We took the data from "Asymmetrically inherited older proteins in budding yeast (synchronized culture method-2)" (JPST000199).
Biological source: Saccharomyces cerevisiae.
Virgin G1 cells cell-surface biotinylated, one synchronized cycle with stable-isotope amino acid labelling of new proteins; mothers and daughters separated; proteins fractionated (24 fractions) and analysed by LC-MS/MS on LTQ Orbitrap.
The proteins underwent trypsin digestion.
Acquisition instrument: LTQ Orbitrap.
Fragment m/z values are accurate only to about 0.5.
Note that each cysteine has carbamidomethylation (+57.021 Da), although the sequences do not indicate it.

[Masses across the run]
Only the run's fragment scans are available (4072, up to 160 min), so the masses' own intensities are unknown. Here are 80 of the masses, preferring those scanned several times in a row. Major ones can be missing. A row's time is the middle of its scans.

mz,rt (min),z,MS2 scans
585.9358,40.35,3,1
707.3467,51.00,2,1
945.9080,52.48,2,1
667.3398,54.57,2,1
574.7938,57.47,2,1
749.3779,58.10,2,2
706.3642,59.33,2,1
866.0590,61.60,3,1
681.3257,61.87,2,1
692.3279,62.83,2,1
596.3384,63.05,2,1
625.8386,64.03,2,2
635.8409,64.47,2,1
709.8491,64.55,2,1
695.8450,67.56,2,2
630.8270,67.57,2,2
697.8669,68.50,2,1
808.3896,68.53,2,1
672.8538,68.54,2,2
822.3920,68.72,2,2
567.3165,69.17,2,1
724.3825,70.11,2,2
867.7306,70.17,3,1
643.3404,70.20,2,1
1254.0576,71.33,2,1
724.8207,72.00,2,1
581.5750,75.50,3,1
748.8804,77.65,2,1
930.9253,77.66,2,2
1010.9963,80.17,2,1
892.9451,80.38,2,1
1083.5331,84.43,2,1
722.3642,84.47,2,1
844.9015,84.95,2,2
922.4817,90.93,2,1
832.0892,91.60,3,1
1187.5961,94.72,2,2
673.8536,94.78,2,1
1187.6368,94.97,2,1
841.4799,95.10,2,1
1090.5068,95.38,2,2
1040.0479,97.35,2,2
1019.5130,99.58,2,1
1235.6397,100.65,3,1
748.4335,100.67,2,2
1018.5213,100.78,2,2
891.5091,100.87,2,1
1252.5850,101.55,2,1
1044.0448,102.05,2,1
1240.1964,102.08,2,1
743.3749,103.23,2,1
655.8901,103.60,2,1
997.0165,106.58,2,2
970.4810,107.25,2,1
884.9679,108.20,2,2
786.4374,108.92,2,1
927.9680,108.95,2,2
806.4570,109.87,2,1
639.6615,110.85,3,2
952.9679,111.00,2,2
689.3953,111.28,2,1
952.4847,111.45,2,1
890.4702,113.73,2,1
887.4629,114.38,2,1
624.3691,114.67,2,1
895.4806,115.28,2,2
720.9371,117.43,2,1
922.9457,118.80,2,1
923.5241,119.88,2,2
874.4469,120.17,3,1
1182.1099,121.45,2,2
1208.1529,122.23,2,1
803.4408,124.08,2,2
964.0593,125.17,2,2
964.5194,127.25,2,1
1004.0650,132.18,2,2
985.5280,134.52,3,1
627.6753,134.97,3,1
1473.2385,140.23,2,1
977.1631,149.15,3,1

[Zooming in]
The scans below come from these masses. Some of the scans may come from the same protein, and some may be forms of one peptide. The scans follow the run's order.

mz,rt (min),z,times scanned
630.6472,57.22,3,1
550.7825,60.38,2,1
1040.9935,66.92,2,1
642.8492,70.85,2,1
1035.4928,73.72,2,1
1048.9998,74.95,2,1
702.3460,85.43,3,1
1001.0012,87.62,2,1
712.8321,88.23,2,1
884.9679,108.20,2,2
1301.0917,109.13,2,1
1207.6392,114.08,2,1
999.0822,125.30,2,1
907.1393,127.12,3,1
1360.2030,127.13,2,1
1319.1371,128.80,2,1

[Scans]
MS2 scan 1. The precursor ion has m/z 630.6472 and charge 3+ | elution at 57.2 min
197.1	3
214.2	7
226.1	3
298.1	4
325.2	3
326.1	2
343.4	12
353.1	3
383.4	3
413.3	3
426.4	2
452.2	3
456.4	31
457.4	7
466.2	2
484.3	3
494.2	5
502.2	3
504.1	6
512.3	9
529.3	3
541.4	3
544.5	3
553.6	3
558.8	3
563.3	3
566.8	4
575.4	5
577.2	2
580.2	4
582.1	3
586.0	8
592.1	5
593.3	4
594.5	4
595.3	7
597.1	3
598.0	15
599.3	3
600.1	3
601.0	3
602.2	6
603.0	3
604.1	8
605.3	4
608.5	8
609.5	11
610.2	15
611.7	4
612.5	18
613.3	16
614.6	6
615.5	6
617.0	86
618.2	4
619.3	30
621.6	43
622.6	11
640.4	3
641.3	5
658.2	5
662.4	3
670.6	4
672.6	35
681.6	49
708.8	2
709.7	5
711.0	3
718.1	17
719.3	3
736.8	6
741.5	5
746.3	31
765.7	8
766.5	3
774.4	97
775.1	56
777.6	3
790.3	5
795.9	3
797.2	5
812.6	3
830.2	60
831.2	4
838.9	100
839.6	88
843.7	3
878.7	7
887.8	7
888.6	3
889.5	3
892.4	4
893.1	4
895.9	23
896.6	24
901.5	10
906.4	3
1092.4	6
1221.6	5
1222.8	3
Hits:
1) VNEGEEPEHQAVDIPVK [0.99]
Matched peaks:
| m/z | ion |
|---|---|
| 214.2 | b2 |
| 343.4 | y3 |
| 456.4 | y4 |
| 457.4 | y4 isotope |
| 512.3 | b5-17 |
| 529.3 | b5 |
| 598.0 | y16^3+ |
| 617.0 | y11^2+ |
| 658.2 | b6 |
| 670.6 | y6 |
| 672.6 | y12-18^2+ |
| 681.6 | y12^2+ |
| 718.1 | b13^2+ |
| 741.5 | y7 |
| 746.3 | y13^2+ |
| 774.4 | y14^2+ or b14^2+ |
| 830.2 | y15-18^2+ |
| 838.9 | y15^2+ |
| 895.9 | y16^2+ |

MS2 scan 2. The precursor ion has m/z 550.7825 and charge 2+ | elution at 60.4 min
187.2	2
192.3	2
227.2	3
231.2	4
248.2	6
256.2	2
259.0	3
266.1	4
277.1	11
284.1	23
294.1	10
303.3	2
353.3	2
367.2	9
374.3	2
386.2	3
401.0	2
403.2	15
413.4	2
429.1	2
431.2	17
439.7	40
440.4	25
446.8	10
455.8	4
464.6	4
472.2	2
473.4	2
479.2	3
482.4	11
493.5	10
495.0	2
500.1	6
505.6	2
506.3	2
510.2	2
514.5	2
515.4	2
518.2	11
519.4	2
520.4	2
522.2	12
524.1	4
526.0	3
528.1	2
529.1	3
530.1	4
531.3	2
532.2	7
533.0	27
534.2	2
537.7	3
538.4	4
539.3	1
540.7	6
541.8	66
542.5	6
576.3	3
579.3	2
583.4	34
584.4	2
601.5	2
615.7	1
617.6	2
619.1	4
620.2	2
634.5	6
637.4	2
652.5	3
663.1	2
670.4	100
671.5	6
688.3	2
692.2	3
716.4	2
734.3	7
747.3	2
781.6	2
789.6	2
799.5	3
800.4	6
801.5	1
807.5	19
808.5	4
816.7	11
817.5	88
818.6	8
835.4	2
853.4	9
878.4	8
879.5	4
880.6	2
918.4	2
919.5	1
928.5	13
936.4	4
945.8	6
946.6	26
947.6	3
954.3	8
Hits:
1) GPEFSTDLTK[+6.0201] [0.98]
Matched peaks:
| m/z | ion |
|---|---|
| 256.2 | a3 |
| 266.1 | b3-18 |
| 284.1 | b3 |
| 367.2 | y3 |
| 403.2 | a4 |
| 431.2 | b4 |
| 482.4 | y4 |
| 518.2 | b5 |
| 519.4 | b5 isotope |
| 522.2 | y9^2+ |
| 541.8 | prec-18^2+ |
| 583.4 | y5 |
| 584.4 | y5 isotope |
| 670.4 | y6 |
| 671.5 | y6 isotope |
| 734.3 | b7 |
| 799.5 | y7-18 |
| 800.4 | y7-17 |
| 801.5 | y7-17 isotope |
| 817.5 | y7 |
| 818.6 | y7 isotope |
| 928.5 | y8-18 |
| 946.6 | y8 |
| 947.6 | y8 isotope |

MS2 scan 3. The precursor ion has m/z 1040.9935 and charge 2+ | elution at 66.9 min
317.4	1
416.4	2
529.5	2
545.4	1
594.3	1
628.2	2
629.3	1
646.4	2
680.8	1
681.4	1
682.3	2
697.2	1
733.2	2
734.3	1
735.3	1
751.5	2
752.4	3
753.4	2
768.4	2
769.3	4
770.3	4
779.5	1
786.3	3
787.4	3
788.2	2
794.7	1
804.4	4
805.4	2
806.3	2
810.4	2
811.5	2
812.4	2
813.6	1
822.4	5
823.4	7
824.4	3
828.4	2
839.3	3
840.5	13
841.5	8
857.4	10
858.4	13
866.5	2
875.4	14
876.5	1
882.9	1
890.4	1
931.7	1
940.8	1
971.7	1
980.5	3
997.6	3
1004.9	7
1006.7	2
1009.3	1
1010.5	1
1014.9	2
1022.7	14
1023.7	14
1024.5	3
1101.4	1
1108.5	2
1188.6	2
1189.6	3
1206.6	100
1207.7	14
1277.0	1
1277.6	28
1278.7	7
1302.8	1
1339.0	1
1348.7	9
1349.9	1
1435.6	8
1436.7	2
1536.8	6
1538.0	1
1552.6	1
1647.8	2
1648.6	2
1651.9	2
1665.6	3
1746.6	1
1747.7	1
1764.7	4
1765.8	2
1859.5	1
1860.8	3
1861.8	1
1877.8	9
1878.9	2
Hits:
1) SNNNDTSAAPENSSYIVIGK [0.99]
Matched peaks:
| m/z | ion |
|---|---|
| 416.4 | y4 |
| 769.3 | y15^2+ |
| 786.3 | b8-18 |
| 787.4 | b8-17 |
| 788.2 | b8-17 isotope |
| 804.4 | b8 |
| 805.4 | b8 isotope |
| 857.4 | b9-18 |
| 858.4 | b9-17 |
| 875.4 | b9 |
| 876.5 | b9 isotope |
| 980.5 | y9 |
| 997.6 | y19^2+ |
| 1188.6 | y11-18 |
| 1189.6 | y11-17 |
| 1206.6 | y11 |
| 1207.7 | y11 isotope |
| 1277.6 | y12 |
| 1278.7 | y12 isotope |
| 1348.7 | y13 |
| 1435.6 | y14 |
| 1436.7 | y14 isotope |
| 1536.8 | y15 |
| 1538.0 | y15 isotope |
| 1665.6 | b16 |
| 1764.7 | b17 |
| 1860.8 | b18-17 |
| 1877.8 | b18 |
| 1878.9 | b18 isotope |

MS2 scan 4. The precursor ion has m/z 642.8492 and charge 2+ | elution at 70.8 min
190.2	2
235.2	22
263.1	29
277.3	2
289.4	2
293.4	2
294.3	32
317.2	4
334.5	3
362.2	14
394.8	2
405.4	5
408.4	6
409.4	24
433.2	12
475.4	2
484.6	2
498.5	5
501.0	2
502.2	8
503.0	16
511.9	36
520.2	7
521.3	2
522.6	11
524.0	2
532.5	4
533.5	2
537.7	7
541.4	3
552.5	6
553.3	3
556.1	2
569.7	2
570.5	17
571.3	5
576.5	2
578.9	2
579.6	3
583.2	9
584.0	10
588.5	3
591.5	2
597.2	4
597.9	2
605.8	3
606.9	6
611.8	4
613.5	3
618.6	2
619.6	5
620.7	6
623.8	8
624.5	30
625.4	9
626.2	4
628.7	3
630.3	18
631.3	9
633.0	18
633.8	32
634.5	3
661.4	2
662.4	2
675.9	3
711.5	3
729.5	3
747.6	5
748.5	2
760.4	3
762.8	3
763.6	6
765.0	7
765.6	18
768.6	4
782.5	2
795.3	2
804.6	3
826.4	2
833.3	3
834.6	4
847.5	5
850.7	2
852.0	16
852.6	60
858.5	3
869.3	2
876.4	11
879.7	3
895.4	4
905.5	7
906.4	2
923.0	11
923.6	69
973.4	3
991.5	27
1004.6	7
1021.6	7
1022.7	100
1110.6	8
Hits:
1) YVVASQDIDLR[+6.0201] [0.99]
Matched peaks:
| m/z | ion |
|---|---|
| 235.2 | a2 |
| 263.1 | b2 |
| 294.3 | y2 |
| 362.2 | b3 |
| 405.4 | a4 |
| 409.4 | y3 |
| 433.2 | b4 |
| 503.0 | y9-18^2+ |
| 511.9 | y9^2+ |
| 522.6 | y4 |
| 630.3 | b6-18 |
| 631.3 | b6-18 isotope |
| 633.8 | prec-18^2+ |
| 765.6 | y6 |
| 834.6 | y7-18 |
| 852.6 | y7 |
| 858.5 | b8-18 |
| 876.4 | b8 |
| 905.5 | y8-18 |
| 906.4 | y8-18 isotope |
| 923.6 | y8 |
| 991.5 | b9 |
| 1022.7 | y9 |

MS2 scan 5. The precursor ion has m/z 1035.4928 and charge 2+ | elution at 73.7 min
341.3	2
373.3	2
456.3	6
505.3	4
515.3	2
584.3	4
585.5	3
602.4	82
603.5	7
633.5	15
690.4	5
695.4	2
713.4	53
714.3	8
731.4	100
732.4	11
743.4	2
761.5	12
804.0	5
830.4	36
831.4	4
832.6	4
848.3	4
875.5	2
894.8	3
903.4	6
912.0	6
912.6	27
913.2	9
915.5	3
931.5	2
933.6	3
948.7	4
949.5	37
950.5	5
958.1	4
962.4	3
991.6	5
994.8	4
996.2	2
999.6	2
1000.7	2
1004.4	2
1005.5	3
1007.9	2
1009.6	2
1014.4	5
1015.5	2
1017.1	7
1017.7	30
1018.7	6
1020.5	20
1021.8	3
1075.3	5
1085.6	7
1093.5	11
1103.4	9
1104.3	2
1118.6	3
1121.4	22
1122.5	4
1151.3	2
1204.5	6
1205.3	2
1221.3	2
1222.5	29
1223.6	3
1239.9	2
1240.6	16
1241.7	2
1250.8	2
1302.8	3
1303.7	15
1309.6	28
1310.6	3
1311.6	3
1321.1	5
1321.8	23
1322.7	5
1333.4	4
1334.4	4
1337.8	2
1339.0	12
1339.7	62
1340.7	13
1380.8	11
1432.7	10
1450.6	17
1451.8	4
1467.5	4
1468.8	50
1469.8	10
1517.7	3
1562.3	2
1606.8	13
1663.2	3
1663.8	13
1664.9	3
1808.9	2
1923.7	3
Hits:
1) FVCGPEASTTALVEPNEDK[+6.0201] [0.99]
Matched peaks:
| m/z | ion |
|---|---|
| 690.4 | b6 |
| 743.4 | b7-18 |
| 761.5 | b7 |
| 804.0 | y15^2+ |
| 830.4 | b8-18 |
| 831.4 | b8-18 isotope |
| 848.3 | b8 |
| 912.6 | y17^2+ |
| 949.5 | y8 |
| 950.5 | y8 isotope |
| 1020.5 | y9 |
| 1093.5 | a11 |
| 1103.4 | b11-18 |
| 1104.3 | b11-18 isotope |
| 1121.4 | b11 or y10 |
| 1204.5 | y11-18 |
| 1205.3 | y11-18 isotope |
| 1222.5 | y11 |
| 1223.6 | y11 isotope |
| 1309.6 | y12 |
| 1310.6 | y12 isotope |
| 1380.8 | y13 |
| 1606.8 | y15 |
| 1663.8 | y16 |
| 1664.9 | y16 isotope |

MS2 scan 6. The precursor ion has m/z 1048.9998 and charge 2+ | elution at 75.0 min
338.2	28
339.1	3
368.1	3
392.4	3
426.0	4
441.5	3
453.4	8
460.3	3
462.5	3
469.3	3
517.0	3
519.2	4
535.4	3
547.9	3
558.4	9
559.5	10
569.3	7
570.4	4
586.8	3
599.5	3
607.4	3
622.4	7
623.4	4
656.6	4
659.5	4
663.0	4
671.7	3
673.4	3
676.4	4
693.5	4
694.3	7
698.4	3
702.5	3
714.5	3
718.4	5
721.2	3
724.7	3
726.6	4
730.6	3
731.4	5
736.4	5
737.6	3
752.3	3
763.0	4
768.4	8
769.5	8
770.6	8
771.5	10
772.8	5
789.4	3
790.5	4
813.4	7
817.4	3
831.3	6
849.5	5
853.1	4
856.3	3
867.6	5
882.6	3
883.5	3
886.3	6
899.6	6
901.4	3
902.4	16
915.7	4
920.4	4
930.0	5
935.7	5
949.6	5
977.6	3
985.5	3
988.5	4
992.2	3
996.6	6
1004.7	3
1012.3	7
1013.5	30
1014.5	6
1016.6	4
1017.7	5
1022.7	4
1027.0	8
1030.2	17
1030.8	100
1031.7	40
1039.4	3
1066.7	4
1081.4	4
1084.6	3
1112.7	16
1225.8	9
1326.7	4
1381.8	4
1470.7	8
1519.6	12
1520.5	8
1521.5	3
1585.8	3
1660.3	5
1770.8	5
Hits:
1) NIVGGADGSTIVNNSQEMYK [0.99]
Matched peaks:
| m/z | ion |
|---|---|
| 599.5 | a7 |
| 698.4 | y5 |
| 768.4 | y6-17 |
| 771.5 | b9 |
| 899.6 | y7 |
| 985.5 | b11 |
| 996.6 | y8-17 |
| 1013.5 | y8 |
| 1014.5 | y8 isotope |
| 1066.7 | b12-18 |
| 1084.6 | b12 |
| 1112.7 | y9 |
| 1225.8 | y10 |
| 1326.7 | y11 |
| 1381.8 | b15-18 |
| 1470.7 | y13 |
| 1585.8 | y14 |

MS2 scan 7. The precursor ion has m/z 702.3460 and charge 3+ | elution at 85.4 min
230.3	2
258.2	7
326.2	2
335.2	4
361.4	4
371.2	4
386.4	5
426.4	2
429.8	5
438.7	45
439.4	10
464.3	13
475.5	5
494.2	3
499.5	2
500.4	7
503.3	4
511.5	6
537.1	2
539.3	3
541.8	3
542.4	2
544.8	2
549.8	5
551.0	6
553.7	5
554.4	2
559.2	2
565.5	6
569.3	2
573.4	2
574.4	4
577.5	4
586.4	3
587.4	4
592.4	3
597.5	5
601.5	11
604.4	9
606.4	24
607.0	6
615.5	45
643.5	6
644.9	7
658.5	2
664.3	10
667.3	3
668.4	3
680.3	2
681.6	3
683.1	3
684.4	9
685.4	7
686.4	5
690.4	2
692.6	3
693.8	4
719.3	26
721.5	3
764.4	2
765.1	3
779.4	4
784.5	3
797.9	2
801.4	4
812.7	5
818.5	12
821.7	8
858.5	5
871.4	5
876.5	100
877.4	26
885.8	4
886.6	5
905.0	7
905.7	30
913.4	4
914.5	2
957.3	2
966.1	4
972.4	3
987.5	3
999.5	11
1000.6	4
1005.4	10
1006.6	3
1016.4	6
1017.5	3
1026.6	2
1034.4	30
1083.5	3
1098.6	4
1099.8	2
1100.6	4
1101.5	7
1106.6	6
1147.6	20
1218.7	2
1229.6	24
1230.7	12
Hits:
1) KPEGVFLDITEPDSIECR [0.99]
Matched peaks:
| m/z | ion |
|---|---|
| 335.2 | y2 |
| 438.7 | y7^2+ |
| 464.3 | y3 |
| 601.5 | y10-18^2+ |
| 606.4 | b11-18^2+ |
| 615.5 | b11^2+ |
| 658.5 | b6 |
| 664.3 | y5 |
| 779.4 | y6 |
| 876.5 | y7 |
| 877.4 | y7 isotope |
| 999.5 | b9 |
| 1000.6 | b9 isotope |
| 1005.4 | y8 |
| 1006.6 | y8 isotope |
| 1100.6 | b10 |
| 1106.6 | y9 |
| 1229.6 | b11 |
| 1230.7 | b11 isotope |

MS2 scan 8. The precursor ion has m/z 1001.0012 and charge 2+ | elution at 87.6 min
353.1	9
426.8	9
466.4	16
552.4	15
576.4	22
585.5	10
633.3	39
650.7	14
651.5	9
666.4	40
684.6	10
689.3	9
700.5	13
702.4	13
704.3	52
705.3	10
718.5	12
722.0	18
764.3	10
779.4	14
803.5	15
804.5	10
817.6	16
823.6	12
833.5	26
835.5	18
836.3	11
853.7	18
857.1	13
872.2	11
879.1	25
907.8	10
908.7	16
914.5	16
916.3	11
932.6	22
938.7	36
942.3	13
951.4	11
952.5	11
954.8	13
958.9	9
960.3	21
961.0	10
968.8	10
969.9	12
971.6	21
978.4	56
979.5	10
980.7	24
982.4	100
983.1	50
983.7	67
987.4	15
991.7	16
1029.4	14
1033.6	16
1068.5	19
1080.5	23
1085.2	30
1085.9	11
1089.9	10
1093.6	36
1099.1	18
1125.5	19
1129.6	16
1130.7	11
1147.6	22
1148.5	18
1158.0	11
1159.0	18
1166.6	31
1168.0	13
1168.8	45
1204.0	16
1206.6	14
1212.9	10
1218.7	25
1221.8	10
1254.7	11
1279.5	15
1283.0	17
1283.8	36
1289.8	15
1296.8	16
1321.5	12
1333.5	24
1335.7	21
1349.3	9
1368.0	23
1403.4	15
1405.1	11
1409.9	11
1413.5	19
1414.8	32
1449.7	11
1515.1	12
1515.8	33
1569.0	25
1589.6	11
Hits:
1) IITSATMDYPEINLEER[+6.0201] [0.99]
Matched peaks:
| m/z | ion |
|---|---|
| 552.4 | y4 |
| 666.4 | y5 |
| 700.5 | b7-18 |
| 718.5 | b7 |
| 833.5 | b8 |
| 908.7 | y7 |
| 1093.6 | b10 |
| 1168.8 | y9 |
| 1283.8 | y10 |
| 1414.8 | y11 |
| 1449.7 | b13 |
| 1515.8 | y12 |

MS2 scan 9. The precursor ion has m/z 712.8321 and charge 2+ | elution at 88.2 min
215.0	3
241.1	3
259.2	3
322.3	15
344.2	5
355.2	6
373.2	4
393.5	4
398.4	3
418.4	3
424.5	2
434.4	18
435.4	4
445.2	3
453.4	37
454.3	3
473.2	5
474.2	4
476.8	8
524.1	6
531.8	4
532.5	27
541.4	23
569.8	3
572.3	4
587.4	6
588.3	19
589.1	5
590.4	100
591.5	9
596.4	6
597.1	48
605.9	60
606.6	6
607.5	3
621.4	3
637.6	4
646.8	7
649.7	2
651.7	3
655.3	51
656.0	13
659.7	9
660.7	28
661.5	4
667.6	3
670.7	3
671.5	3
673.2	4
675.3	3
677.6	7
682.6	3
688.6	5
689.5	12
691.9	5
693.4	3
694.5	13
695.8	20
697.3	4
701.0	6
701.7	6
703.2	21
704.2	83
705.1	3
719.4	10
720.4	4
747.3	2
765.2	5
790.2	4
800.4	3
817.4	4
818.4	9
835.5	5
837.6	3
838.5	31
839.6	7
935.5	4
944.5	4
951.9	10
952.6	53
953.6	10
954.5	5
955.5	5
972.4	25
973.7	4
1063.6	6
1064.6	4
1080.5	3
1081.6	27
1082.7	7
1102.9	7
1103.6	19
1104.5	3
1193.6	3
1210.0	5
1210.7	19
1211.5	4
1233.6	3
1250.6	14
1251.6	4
Hits:
1) DVEENLEHMFR[+6.0201] [0.99]
Matched peaks:
| m/z | ion |
|---|---|
| 344.2 | b3 |
| 445.2 | a4 |
| 473.2 | b4 |
| 532.5 | y8-18^2+ |
| 541.4 | y8^2+ |
| 587.4 | b5 |
| 596.4 | y4 |
| 597.1 | y9-18^2+ |
| 605.9 | y9^2+ |
| 655.3 | y10^2+ |
| 704.2 | prec-18^2+ |
| 838.5 | y6 |
| 839.6 | y6 isotope |
| 935.5 | y7-17 |
| 952.6 | y7 |
| 953.6 | y7 isotope |
| 1063.6 | y8-18 |
| 1080.5 | b9-17 |
| 1081.6 | y8 |
| 1082.7 | y8 isotope |
| 1193.6 | y9-17 |
| 1210.7 | y9 |
| 1211.5 | y9 isotope |

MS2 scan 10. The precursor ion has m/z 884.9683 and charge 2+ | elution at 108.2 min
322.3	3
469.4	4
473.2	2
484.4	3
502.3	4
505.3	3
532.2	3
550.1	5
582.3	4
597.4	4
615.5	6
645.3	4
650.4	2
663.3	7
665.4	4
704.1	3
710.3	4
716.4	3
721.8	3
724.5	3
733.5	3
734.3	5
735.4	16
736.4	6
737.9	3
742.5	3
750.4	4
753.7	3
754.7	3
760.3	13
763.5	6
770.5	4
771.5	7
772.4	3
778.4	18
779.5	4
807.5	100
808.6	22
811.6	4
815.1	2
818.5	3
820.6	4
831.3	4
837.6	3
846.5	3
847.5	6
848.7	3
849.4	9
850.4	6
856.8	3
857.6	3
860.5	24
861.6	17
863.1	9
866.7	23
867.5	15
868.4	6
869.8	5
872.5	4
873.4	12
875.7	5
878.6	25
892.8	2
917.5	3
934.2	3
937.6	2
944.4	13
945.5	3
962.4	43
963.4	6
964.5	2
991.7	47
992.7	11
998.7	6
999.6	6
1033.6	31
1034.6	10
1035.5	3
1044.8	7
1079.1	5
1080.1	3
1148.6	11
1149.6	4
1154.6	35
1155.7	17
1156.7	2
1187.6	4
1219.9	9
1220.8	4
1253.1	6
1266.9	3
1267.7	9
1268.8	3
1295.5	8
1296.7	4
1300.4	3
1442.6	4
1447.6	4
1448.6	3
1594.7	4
Hits:
1) IDSGELYIAPQLFFR [0.99]
Matched peaks:
| m/z | ion |
|---|---|
| 322.3 | y2 |
| 469.4 | y3 |
| 502.3 | b5 |
| 582.3 | y4 |
| 597.4 | b6-18 |
| 615.5 | b6 |
| 710.3 | y5 |
| 760.3 | b7-18 |
| 778.4 | b7 |
| 779.5 | b7 isotope |
| 807.5 | y6 |
| 808.6 | y6 isotope |
| 860.5 | y7-18 |
| 861.6 | y7-18 isotope |
| 873.4 | b8-18 |
| 878.6 | y7 |
| 944.4 | b9-18 |
| 945.5 | b9-18 isotope |
| 962.4 | b9 |
| 963.4 | b9 isotope |
| 991.7 | y8 |
| 992.7 | y8 isotope |
| 1154.6 | y9 |
| 1155.7 | y9 isotope |
| 1187.6 | b11 |
| 1267.7 | y10 |
| 1268.8 | y10 isotope |
| 1594.7 | b14 |

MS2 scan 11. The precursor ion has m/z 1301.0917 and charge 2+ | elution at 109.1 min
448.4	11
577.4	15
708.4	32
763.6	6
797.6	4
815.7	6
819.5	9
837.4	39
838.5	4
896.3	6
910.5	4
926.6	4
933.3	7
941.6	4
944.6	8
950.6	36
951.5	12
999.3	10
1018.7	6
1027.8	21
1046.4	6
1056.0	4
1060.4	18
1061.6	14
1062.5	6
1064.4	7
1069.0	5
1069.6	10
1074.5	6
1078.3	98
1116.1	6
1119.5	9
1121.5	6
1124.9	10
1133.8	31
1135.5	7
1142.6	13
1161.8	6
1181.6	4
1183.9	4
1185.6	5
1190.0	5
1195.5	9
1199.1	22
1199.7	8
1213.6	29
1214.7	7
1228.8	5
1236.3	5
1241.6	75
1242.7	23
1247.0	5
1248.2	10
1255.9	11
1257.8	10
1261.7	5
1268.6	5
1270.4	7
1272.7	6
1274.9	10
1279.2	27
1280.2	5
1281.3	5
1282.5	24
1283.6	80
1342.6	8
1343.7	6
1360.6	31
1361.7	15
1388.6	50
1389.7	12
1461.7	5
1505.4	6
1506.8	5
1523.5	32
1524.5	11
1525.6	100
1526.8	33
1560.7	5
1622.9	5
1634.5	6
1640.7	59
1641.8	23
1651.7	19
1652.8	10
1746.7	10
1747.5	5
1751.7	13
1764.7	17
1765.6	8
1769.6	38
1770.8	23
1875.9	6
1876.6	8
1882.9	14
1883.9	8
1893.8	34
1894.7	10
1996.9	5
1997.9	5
Hits:
1) GFLETGNLEDHFYQLEMELCR [0.99]
Matched peaks:
| m/z | ion |
|---|---|
| 448.4 | y3 |
| 577.4 | y4 |
| 708.4 | y5 |
| 763.6 | y11^2+ |
| 837.4 | y6 |
| 838.5 | y6 isotope |
| 944.6 | b9-17 |
| 950.6 | y7 |
| 951.5 | y7 isotope |
| 999.3 | y15^2+ |
| 1027.8 | y16^2+ |
| 1060.4 | y8-18 |
| 1061.6 | y8-18 isotope |
| 1078.3 | y8 or y17^2+ |
| 1142.6 | y18^2+ |
| 1185.6 | a11 |
| 1195.5 | b11-18 |
| 1199.1 | y19^2+ |
| 1213.6 | b11 |
| 1214.7 | b11 isotope |
| 1241.6 | y9 |
| 1242.7 | y9 isotope |
| 1272.7 | y20^2+ |
| 1342.6 | b12-18 |
| 1360.6 | b12 |
| 1361.7 | b12 isotope |
| 1388.6 | y10 |
| 1389.7 | y10 isotope |
| 1506.8 | b13-17 |
| 1523.5 | b13 |
| 1524.5 | b13 isotope |
| 1525.6 | y11 |
| 1526.8 | y11 isotope |
| 1640.7 | y12 |
| 1641.8 | y12 isotope |
| 1651.7 | b14 |
| 1652.8 | b14 isotope |
| 1746.7 | b15-18 |
| 1751.7 | y13-18 |
| 1764.7 | b15 |
| 1765.6 | b15 isotope |
| 1769.6 | y13 |
| 1770.8 | y13 isotope |
| 1875.9 | b16-18 |
| 1882.9 | y14 |
| 1883.9 | y14 isotope |
| 1893.8 | b16 |
| 1894.7 | b16 isotope |

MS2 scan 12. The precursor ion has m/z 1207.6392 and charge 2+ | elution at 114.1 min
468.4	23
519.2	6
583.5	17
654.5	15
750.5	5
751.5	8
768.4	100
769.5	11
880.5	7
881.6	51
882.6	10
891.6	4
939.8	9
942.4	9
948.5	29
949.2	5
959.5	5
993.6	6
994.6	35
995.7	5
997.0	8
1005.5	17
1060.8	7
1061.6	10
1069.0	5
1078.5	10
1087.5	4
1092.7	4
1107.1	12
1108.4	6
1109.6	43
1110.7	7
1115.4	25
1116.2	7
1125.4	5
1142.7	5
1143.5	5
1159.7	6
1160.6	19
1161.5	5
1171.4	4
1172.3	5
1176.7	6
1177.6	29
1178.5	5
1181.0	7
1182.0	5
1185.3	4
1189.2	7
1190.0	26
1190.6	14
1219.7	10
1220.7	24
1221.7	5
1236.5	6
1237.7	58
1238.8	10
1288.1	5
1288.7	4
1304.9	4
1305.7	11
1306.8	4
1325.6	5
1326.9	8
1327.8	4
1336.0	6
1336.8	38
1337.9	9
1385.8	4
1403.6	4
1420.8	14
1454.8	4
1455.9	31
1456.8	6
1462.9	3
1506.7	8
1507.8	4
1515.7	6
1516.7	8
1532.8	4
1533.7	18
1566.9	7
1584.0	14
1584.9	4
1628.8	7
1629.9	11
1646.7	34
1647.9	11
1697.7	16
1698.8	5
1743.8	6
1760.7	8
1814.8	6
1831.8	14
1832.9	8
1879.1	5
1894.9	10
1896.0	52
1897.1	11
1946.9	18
Hits:
1) DAVLAIANVDVRNFEQVENAVK [0.60]
2) something else [0.40]
Matched peaks:
| m/z | ion |
|---|---|
| 583.5 | b6 |
| 654.5 | b7 |
| 750.5 | b8-18 |
| 751.5 | b8-17 |
| 768.4 | b8 |
| 769.5 | b8 isotope |
| 1159.7 | y10-18 |
| 1160.6 | y10-17 |
| 1161.5 | y10-17 isotope |
| 1177.6 | y10 |
| 1178.5 | y10 isotope |
| 1219.7 | b12-18 |
| 1220.7 | b12-17 |
| 1221.7 | b12-17 isotope |
| 1237.7 | b12 |
| 1238.8 | b12 isotope |
| 1628.8 | y14-18 |
| 1629.9 | y14-17 |
| 1646.7 | y14 |
| 1647.9 | y14 isotope |
| 1743.8 | y15-17 |
| 1760.7 | y15 |
| 1814.8 | y16-17 |
| 1831.8 | y16 |
| 1832.9 | y16 isotope |

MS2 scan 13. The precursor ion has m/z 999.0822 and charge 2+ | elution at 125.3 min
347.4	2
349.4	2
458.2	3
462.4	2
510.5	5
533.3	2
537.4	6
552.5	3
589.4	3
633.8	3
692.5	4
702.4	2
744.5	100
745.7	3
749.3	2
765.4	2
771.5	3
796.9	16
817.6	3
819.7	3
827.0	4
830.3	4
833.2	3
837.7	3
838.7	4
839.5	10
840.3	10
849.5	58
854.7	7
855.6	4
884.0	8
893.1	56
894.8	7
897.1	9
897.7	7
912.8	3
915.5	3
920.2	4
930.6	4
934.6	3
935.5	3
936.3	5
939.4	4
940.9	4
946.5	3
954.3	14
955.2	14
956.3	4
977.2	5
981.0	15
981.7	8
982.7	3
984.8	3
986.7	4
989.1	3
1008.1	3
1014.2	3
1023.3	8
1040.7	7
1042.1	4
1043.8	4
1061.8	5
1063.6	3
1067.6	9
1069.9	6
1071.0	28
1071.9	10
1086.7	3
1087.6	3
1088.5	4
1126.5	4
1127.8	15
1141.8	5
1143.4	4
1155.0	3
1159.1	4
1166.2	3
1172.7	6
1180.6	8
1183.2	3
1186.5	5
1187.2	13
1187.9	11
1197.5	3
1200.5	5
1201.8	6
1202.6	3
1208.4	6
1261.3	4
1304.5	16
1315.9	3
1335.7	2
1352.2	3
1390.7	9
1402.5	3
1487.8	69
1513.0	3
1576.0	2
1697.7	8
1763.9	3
Hits:
1) LVSPLPPIILDYTIDLSK [0.99]
Matched peaks:
| m/z | ion |
|---|---|
| 589.4 | b6-18 |
| 744.5 | y13^2+ |
| 817.6 | b8 |
| 839.5 | y7 |
| 849.5 | y15^2+ |
| 884.0 | y16-18^2+ |
| 893.1 | y16^2+ |
| 930.6 | b9 |
| 954.3 | y8 |
| 1043.8 | b10 |
| 1067.6 | y9 |
| 1180.6 | y10 |
| 1390.7 | y12 |
| 1487.8 | y13 |
| 1697.7 | y15 |
| 1763.9 | b16 |

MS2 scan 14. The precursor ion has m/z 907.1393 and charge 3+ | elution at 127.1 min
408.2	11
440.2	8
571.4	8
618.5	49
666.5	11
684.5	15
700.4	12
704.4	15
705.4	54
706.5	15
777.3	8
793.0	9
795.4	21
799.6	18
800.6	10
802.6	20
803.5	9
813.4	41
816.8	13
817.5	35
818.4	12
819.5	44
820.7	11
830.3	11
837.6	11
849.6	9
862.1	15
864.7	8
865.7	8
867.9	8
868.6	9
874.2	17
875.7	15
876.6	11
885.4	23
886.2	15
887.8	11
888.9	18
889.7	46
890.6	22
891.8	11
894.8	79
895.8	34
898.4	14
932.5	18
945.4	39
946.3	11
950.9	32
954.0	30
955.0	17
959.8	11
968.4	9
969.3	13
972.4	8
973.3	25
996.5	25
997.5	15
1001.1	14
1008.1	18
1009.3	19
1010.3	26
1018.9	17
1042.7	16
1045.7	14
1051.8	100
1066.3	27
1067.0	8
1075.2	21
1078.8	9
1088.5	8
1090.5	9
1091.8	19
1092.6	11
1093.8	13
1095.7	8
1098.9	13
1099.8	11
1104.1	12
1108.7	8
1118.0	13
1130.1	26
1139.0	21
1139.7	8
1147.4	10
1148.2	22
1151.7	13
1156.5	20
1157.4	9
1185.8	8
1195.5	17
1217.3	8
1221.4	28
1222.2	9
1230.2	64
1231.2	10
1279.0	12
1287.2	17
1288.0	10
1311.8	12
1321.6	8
Hits:
1) LTVEGAIECPLESFQLLNSPLFNK [0.99]
Matched peaks:
| m/z | ion |
|---|---|
| 408.2 | y3 |
| 571.4 | b6 |
| 618.5 | y5 |
| 684.5 | b7 |
| 700.4 | b13^2+ |
| 704.4 | y12^2+ |
| 705.4 | y6 |
| 706.5 | y6 isotope |
| 795.4 | b8-18 |
| 813.4 | b8 |
| 819.5 | y7 |
| 820.7 | y7 isotope |
| 874.2 | y15^2+ |
| 894.8 | b16^2+ |
| 932.5 | y8 |
| 950.9 | b17^2+ |
| 954.0 | y16^2+ |
| 1008.1 | b18^2+ |
| 1018.9 | y17^2+ |
| 1045.7 | y9 |
| 1051.8 | b19^2+ |
| 1075.2 | y18^2+ |
| 1230.2 | b22^2+ |
| 1287.2 | b23^2+ |

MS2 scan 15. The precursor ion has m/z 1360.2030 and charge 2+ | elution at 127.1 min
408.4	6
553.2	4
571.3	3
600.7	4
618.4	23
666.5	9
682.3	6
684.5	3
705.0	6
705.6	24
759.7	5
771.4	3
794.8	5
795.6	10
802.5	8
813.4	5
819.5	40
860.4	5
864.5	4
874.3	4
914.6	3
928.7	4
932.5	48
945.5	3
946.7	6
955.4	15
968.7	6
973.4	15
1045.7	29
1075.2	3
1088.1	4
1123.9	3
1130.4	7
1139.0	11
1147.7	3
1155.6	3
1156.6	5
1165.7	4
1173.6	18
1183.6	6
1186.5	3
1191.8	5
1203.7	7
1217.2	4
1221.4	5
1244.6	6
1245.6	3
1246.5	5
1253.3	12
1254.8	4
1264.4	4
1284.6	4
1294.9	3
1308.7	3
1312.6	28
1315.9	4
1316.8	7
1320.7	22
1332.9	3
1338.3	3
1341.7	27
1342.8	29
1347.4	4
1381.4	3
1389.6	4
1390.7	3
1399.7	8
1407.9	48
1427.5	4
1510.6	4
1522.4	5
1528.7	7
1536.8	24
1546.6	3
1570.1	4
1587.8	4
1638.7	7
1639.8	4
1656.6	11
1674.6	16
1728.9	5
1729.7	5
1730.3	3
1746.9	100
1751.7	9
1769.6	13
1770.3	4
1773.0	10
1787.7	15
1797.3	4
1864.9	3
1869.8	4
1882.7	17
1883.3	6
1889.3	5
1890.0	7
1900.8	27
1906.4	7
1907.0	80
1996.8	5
The same neutral mass as scan 14, in a different charge state and at about the same time. The peaks in common include scan 14's b8, y3, y5, y6, y7, y8, y9 and y18^2+.
Hits:
1) LTVEGAIECPLESFQLLNSPLFNK [0.99]
Matched peaks:
| m/z | ion |
|---|---|
| 408.4 | y3 |
| 553.2 | b6-18 |
| 571.3 | b6 |
| 618.4 | y5 |
| 666.5 | b7-18 |
| 684.5 | b7 |
| 705.6 | y6 |
| 795.6 | b8-18 |
| 802.5 | y7-17 |
| 813.4 | b8 |
| 819.5 | y7 |
| 914.6 | y8-18 |
| 932.5 | y8 |
| 945.5 | a9 |
| 955.4 | b9-18 |
| 973.4 | b9 |
| 1045.7 | y9 |
| 1075.2 | y18^2+ |
| 1139.0 | y20^2+ |
| 1156.6 | y10-17 |
| 1165.7 | b11-18 |
| 1173.6 | y10 |
| 1183.6 | b11 |
| 1203.7 | y21^2+ |
| 1253.3 | y22^2+ |
| 1284.6 | a12 |
| 1312.6 | b12 |
| 1320.7 | y11 |
| 1399.7 | b13 |
| 1407.9 | y12 |
| 1528.7 | b14-18 |
| 1536.8 | y13 |
| 1546.6 | b14 |
| 1656.6 | b15-18 |
| 1674.6 | b15 |
| 1728.9 | y15-18 |
| 1746.9 | y15 |
| 1787.7 | b16 |
| 1900.8 | b17 |
| 1907.0 | y16 |

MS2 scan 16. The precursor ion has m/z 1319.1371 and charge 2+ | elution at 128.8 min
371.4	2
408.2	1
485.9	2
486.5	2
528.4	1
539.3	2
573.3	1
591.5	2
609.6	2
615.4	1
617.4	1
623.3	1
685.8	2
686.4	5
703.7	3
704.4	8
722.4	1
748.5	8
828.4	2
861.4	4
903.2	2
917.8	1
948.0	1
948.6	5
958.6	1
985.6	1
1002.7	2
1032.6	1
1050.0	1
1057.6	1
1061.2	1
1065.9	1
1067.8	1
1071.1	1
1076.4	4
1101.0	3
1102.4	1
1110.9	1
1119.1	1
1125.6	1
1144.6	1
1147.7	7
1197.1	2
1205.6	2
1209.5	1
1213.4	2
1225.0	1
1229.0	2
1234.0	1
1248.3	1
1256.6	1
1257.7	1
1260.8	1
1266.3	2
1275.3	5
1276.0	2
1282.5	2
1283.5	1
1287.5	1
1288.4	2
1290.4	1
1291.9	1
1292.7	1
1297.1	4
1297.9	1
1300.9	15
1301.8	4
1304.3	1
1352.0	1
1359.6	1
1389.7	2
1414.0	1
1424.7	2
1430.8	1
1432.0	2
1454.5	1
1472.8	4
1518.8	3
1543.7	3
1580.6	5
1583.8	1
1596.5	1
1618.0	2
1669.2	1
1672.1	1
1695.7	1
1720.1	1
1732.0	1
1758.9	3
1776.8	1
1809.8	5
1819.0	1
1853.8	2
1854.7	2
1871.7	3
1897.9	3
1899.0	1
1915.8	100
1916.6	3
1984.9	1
Hits:
1) AMFSATIPSNVEEIAQSIMMDPVR [0.99]
Matched peaks:
| m/z | ion |
|---|---|
| 486.5 | y4 |
| 591.5 | b6-18 |
| 686.4 | y12-18^2+ |
| 704.4 | b7-18 |
| 748.5 | y6 |
| 861.4 | y7 |
| 948.6 | y8 |
| 1002.7 | b10-18 |
| 1076.4 | y9 |
| 1101.0 | y20^2+ |
| 1147.7 | y10 |
| 1472.8 | b14-18 |
| 1518.8 | y13 |
| 1543.7 | b15-18 |
| 1618.0 | y14 |
| 1758.9 | b17-18 |
| 1897.9 | y17-18 |
| 1915.8 | y17 |

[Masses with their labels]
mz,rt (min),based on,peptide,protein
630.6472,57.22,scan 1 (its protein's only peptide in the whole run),VNEGEEPEHQAVDIPVK,ESC1 (rests on one peptide)
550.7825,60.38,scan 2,GPEFSTDLTK[+6.0201],FRS2
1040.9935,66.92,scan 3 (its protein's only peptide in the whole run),SNNNDTSAAPENSSYIVIGK,UBP10 (rests on one peptide)
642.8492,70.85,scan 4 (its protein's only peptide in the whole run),YVVASQDIDLR[+6.0201],UTP23 (rests on one peptide)
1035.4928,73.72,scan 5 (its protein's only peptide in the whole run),FVCGPEASTTALVEPNEDK[+6.0201],SPE2 (rests on one peptide)
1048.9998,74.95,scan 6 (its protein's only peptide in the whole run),NIVGGADGSTIVNNSQEMYK,DMA2 (rests on one peptide)
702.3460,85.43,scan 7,KPEGVFLDITEPDSIECR,MAE1
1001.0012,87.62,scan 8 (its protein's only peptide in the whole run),IITSATMDYPEINLEER[+6.0201],MSN5 (rests on one peptide)
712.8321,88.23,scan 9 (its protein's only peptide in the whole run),DVEENLEHMFR[+6.0201],REI1 (rests on one peptide)
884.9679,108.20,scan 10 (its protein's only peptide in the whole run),IDSGELYIAPQLFFR,YMR196W (rests on one peptide)
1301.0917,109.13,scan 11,GFLETGNLEDHFYQLEMELCR,VMA6
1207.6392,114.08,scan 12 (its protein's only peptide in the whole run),DAVLAIANVDVRNFEQVENAVK (uncertain),"SPS19, if the peptide is right (rests on one peptide)"
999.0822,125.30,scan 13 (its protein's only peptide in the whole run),LVSPLPPIILDYTIDLSK,RSC6 (rests on one peptide)
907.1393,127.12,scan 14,LTVEGAIECPLESFQLLNSPLFNK,MAE1
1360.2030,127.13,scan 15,LTVEGAIECPLESFQLLNSPLFNK,MAE1
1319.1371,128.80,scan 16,AMFSATIPSNVEEIAQSIMMDPVR,ROK1

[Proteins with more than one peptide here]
- Scans 7, 14 and 15: 2 peptides of NAD-dependent malic enzyme, mitochondrial (MAE1, P36013). These scans cover residues 88-111 and 204-221 of its 669 residues.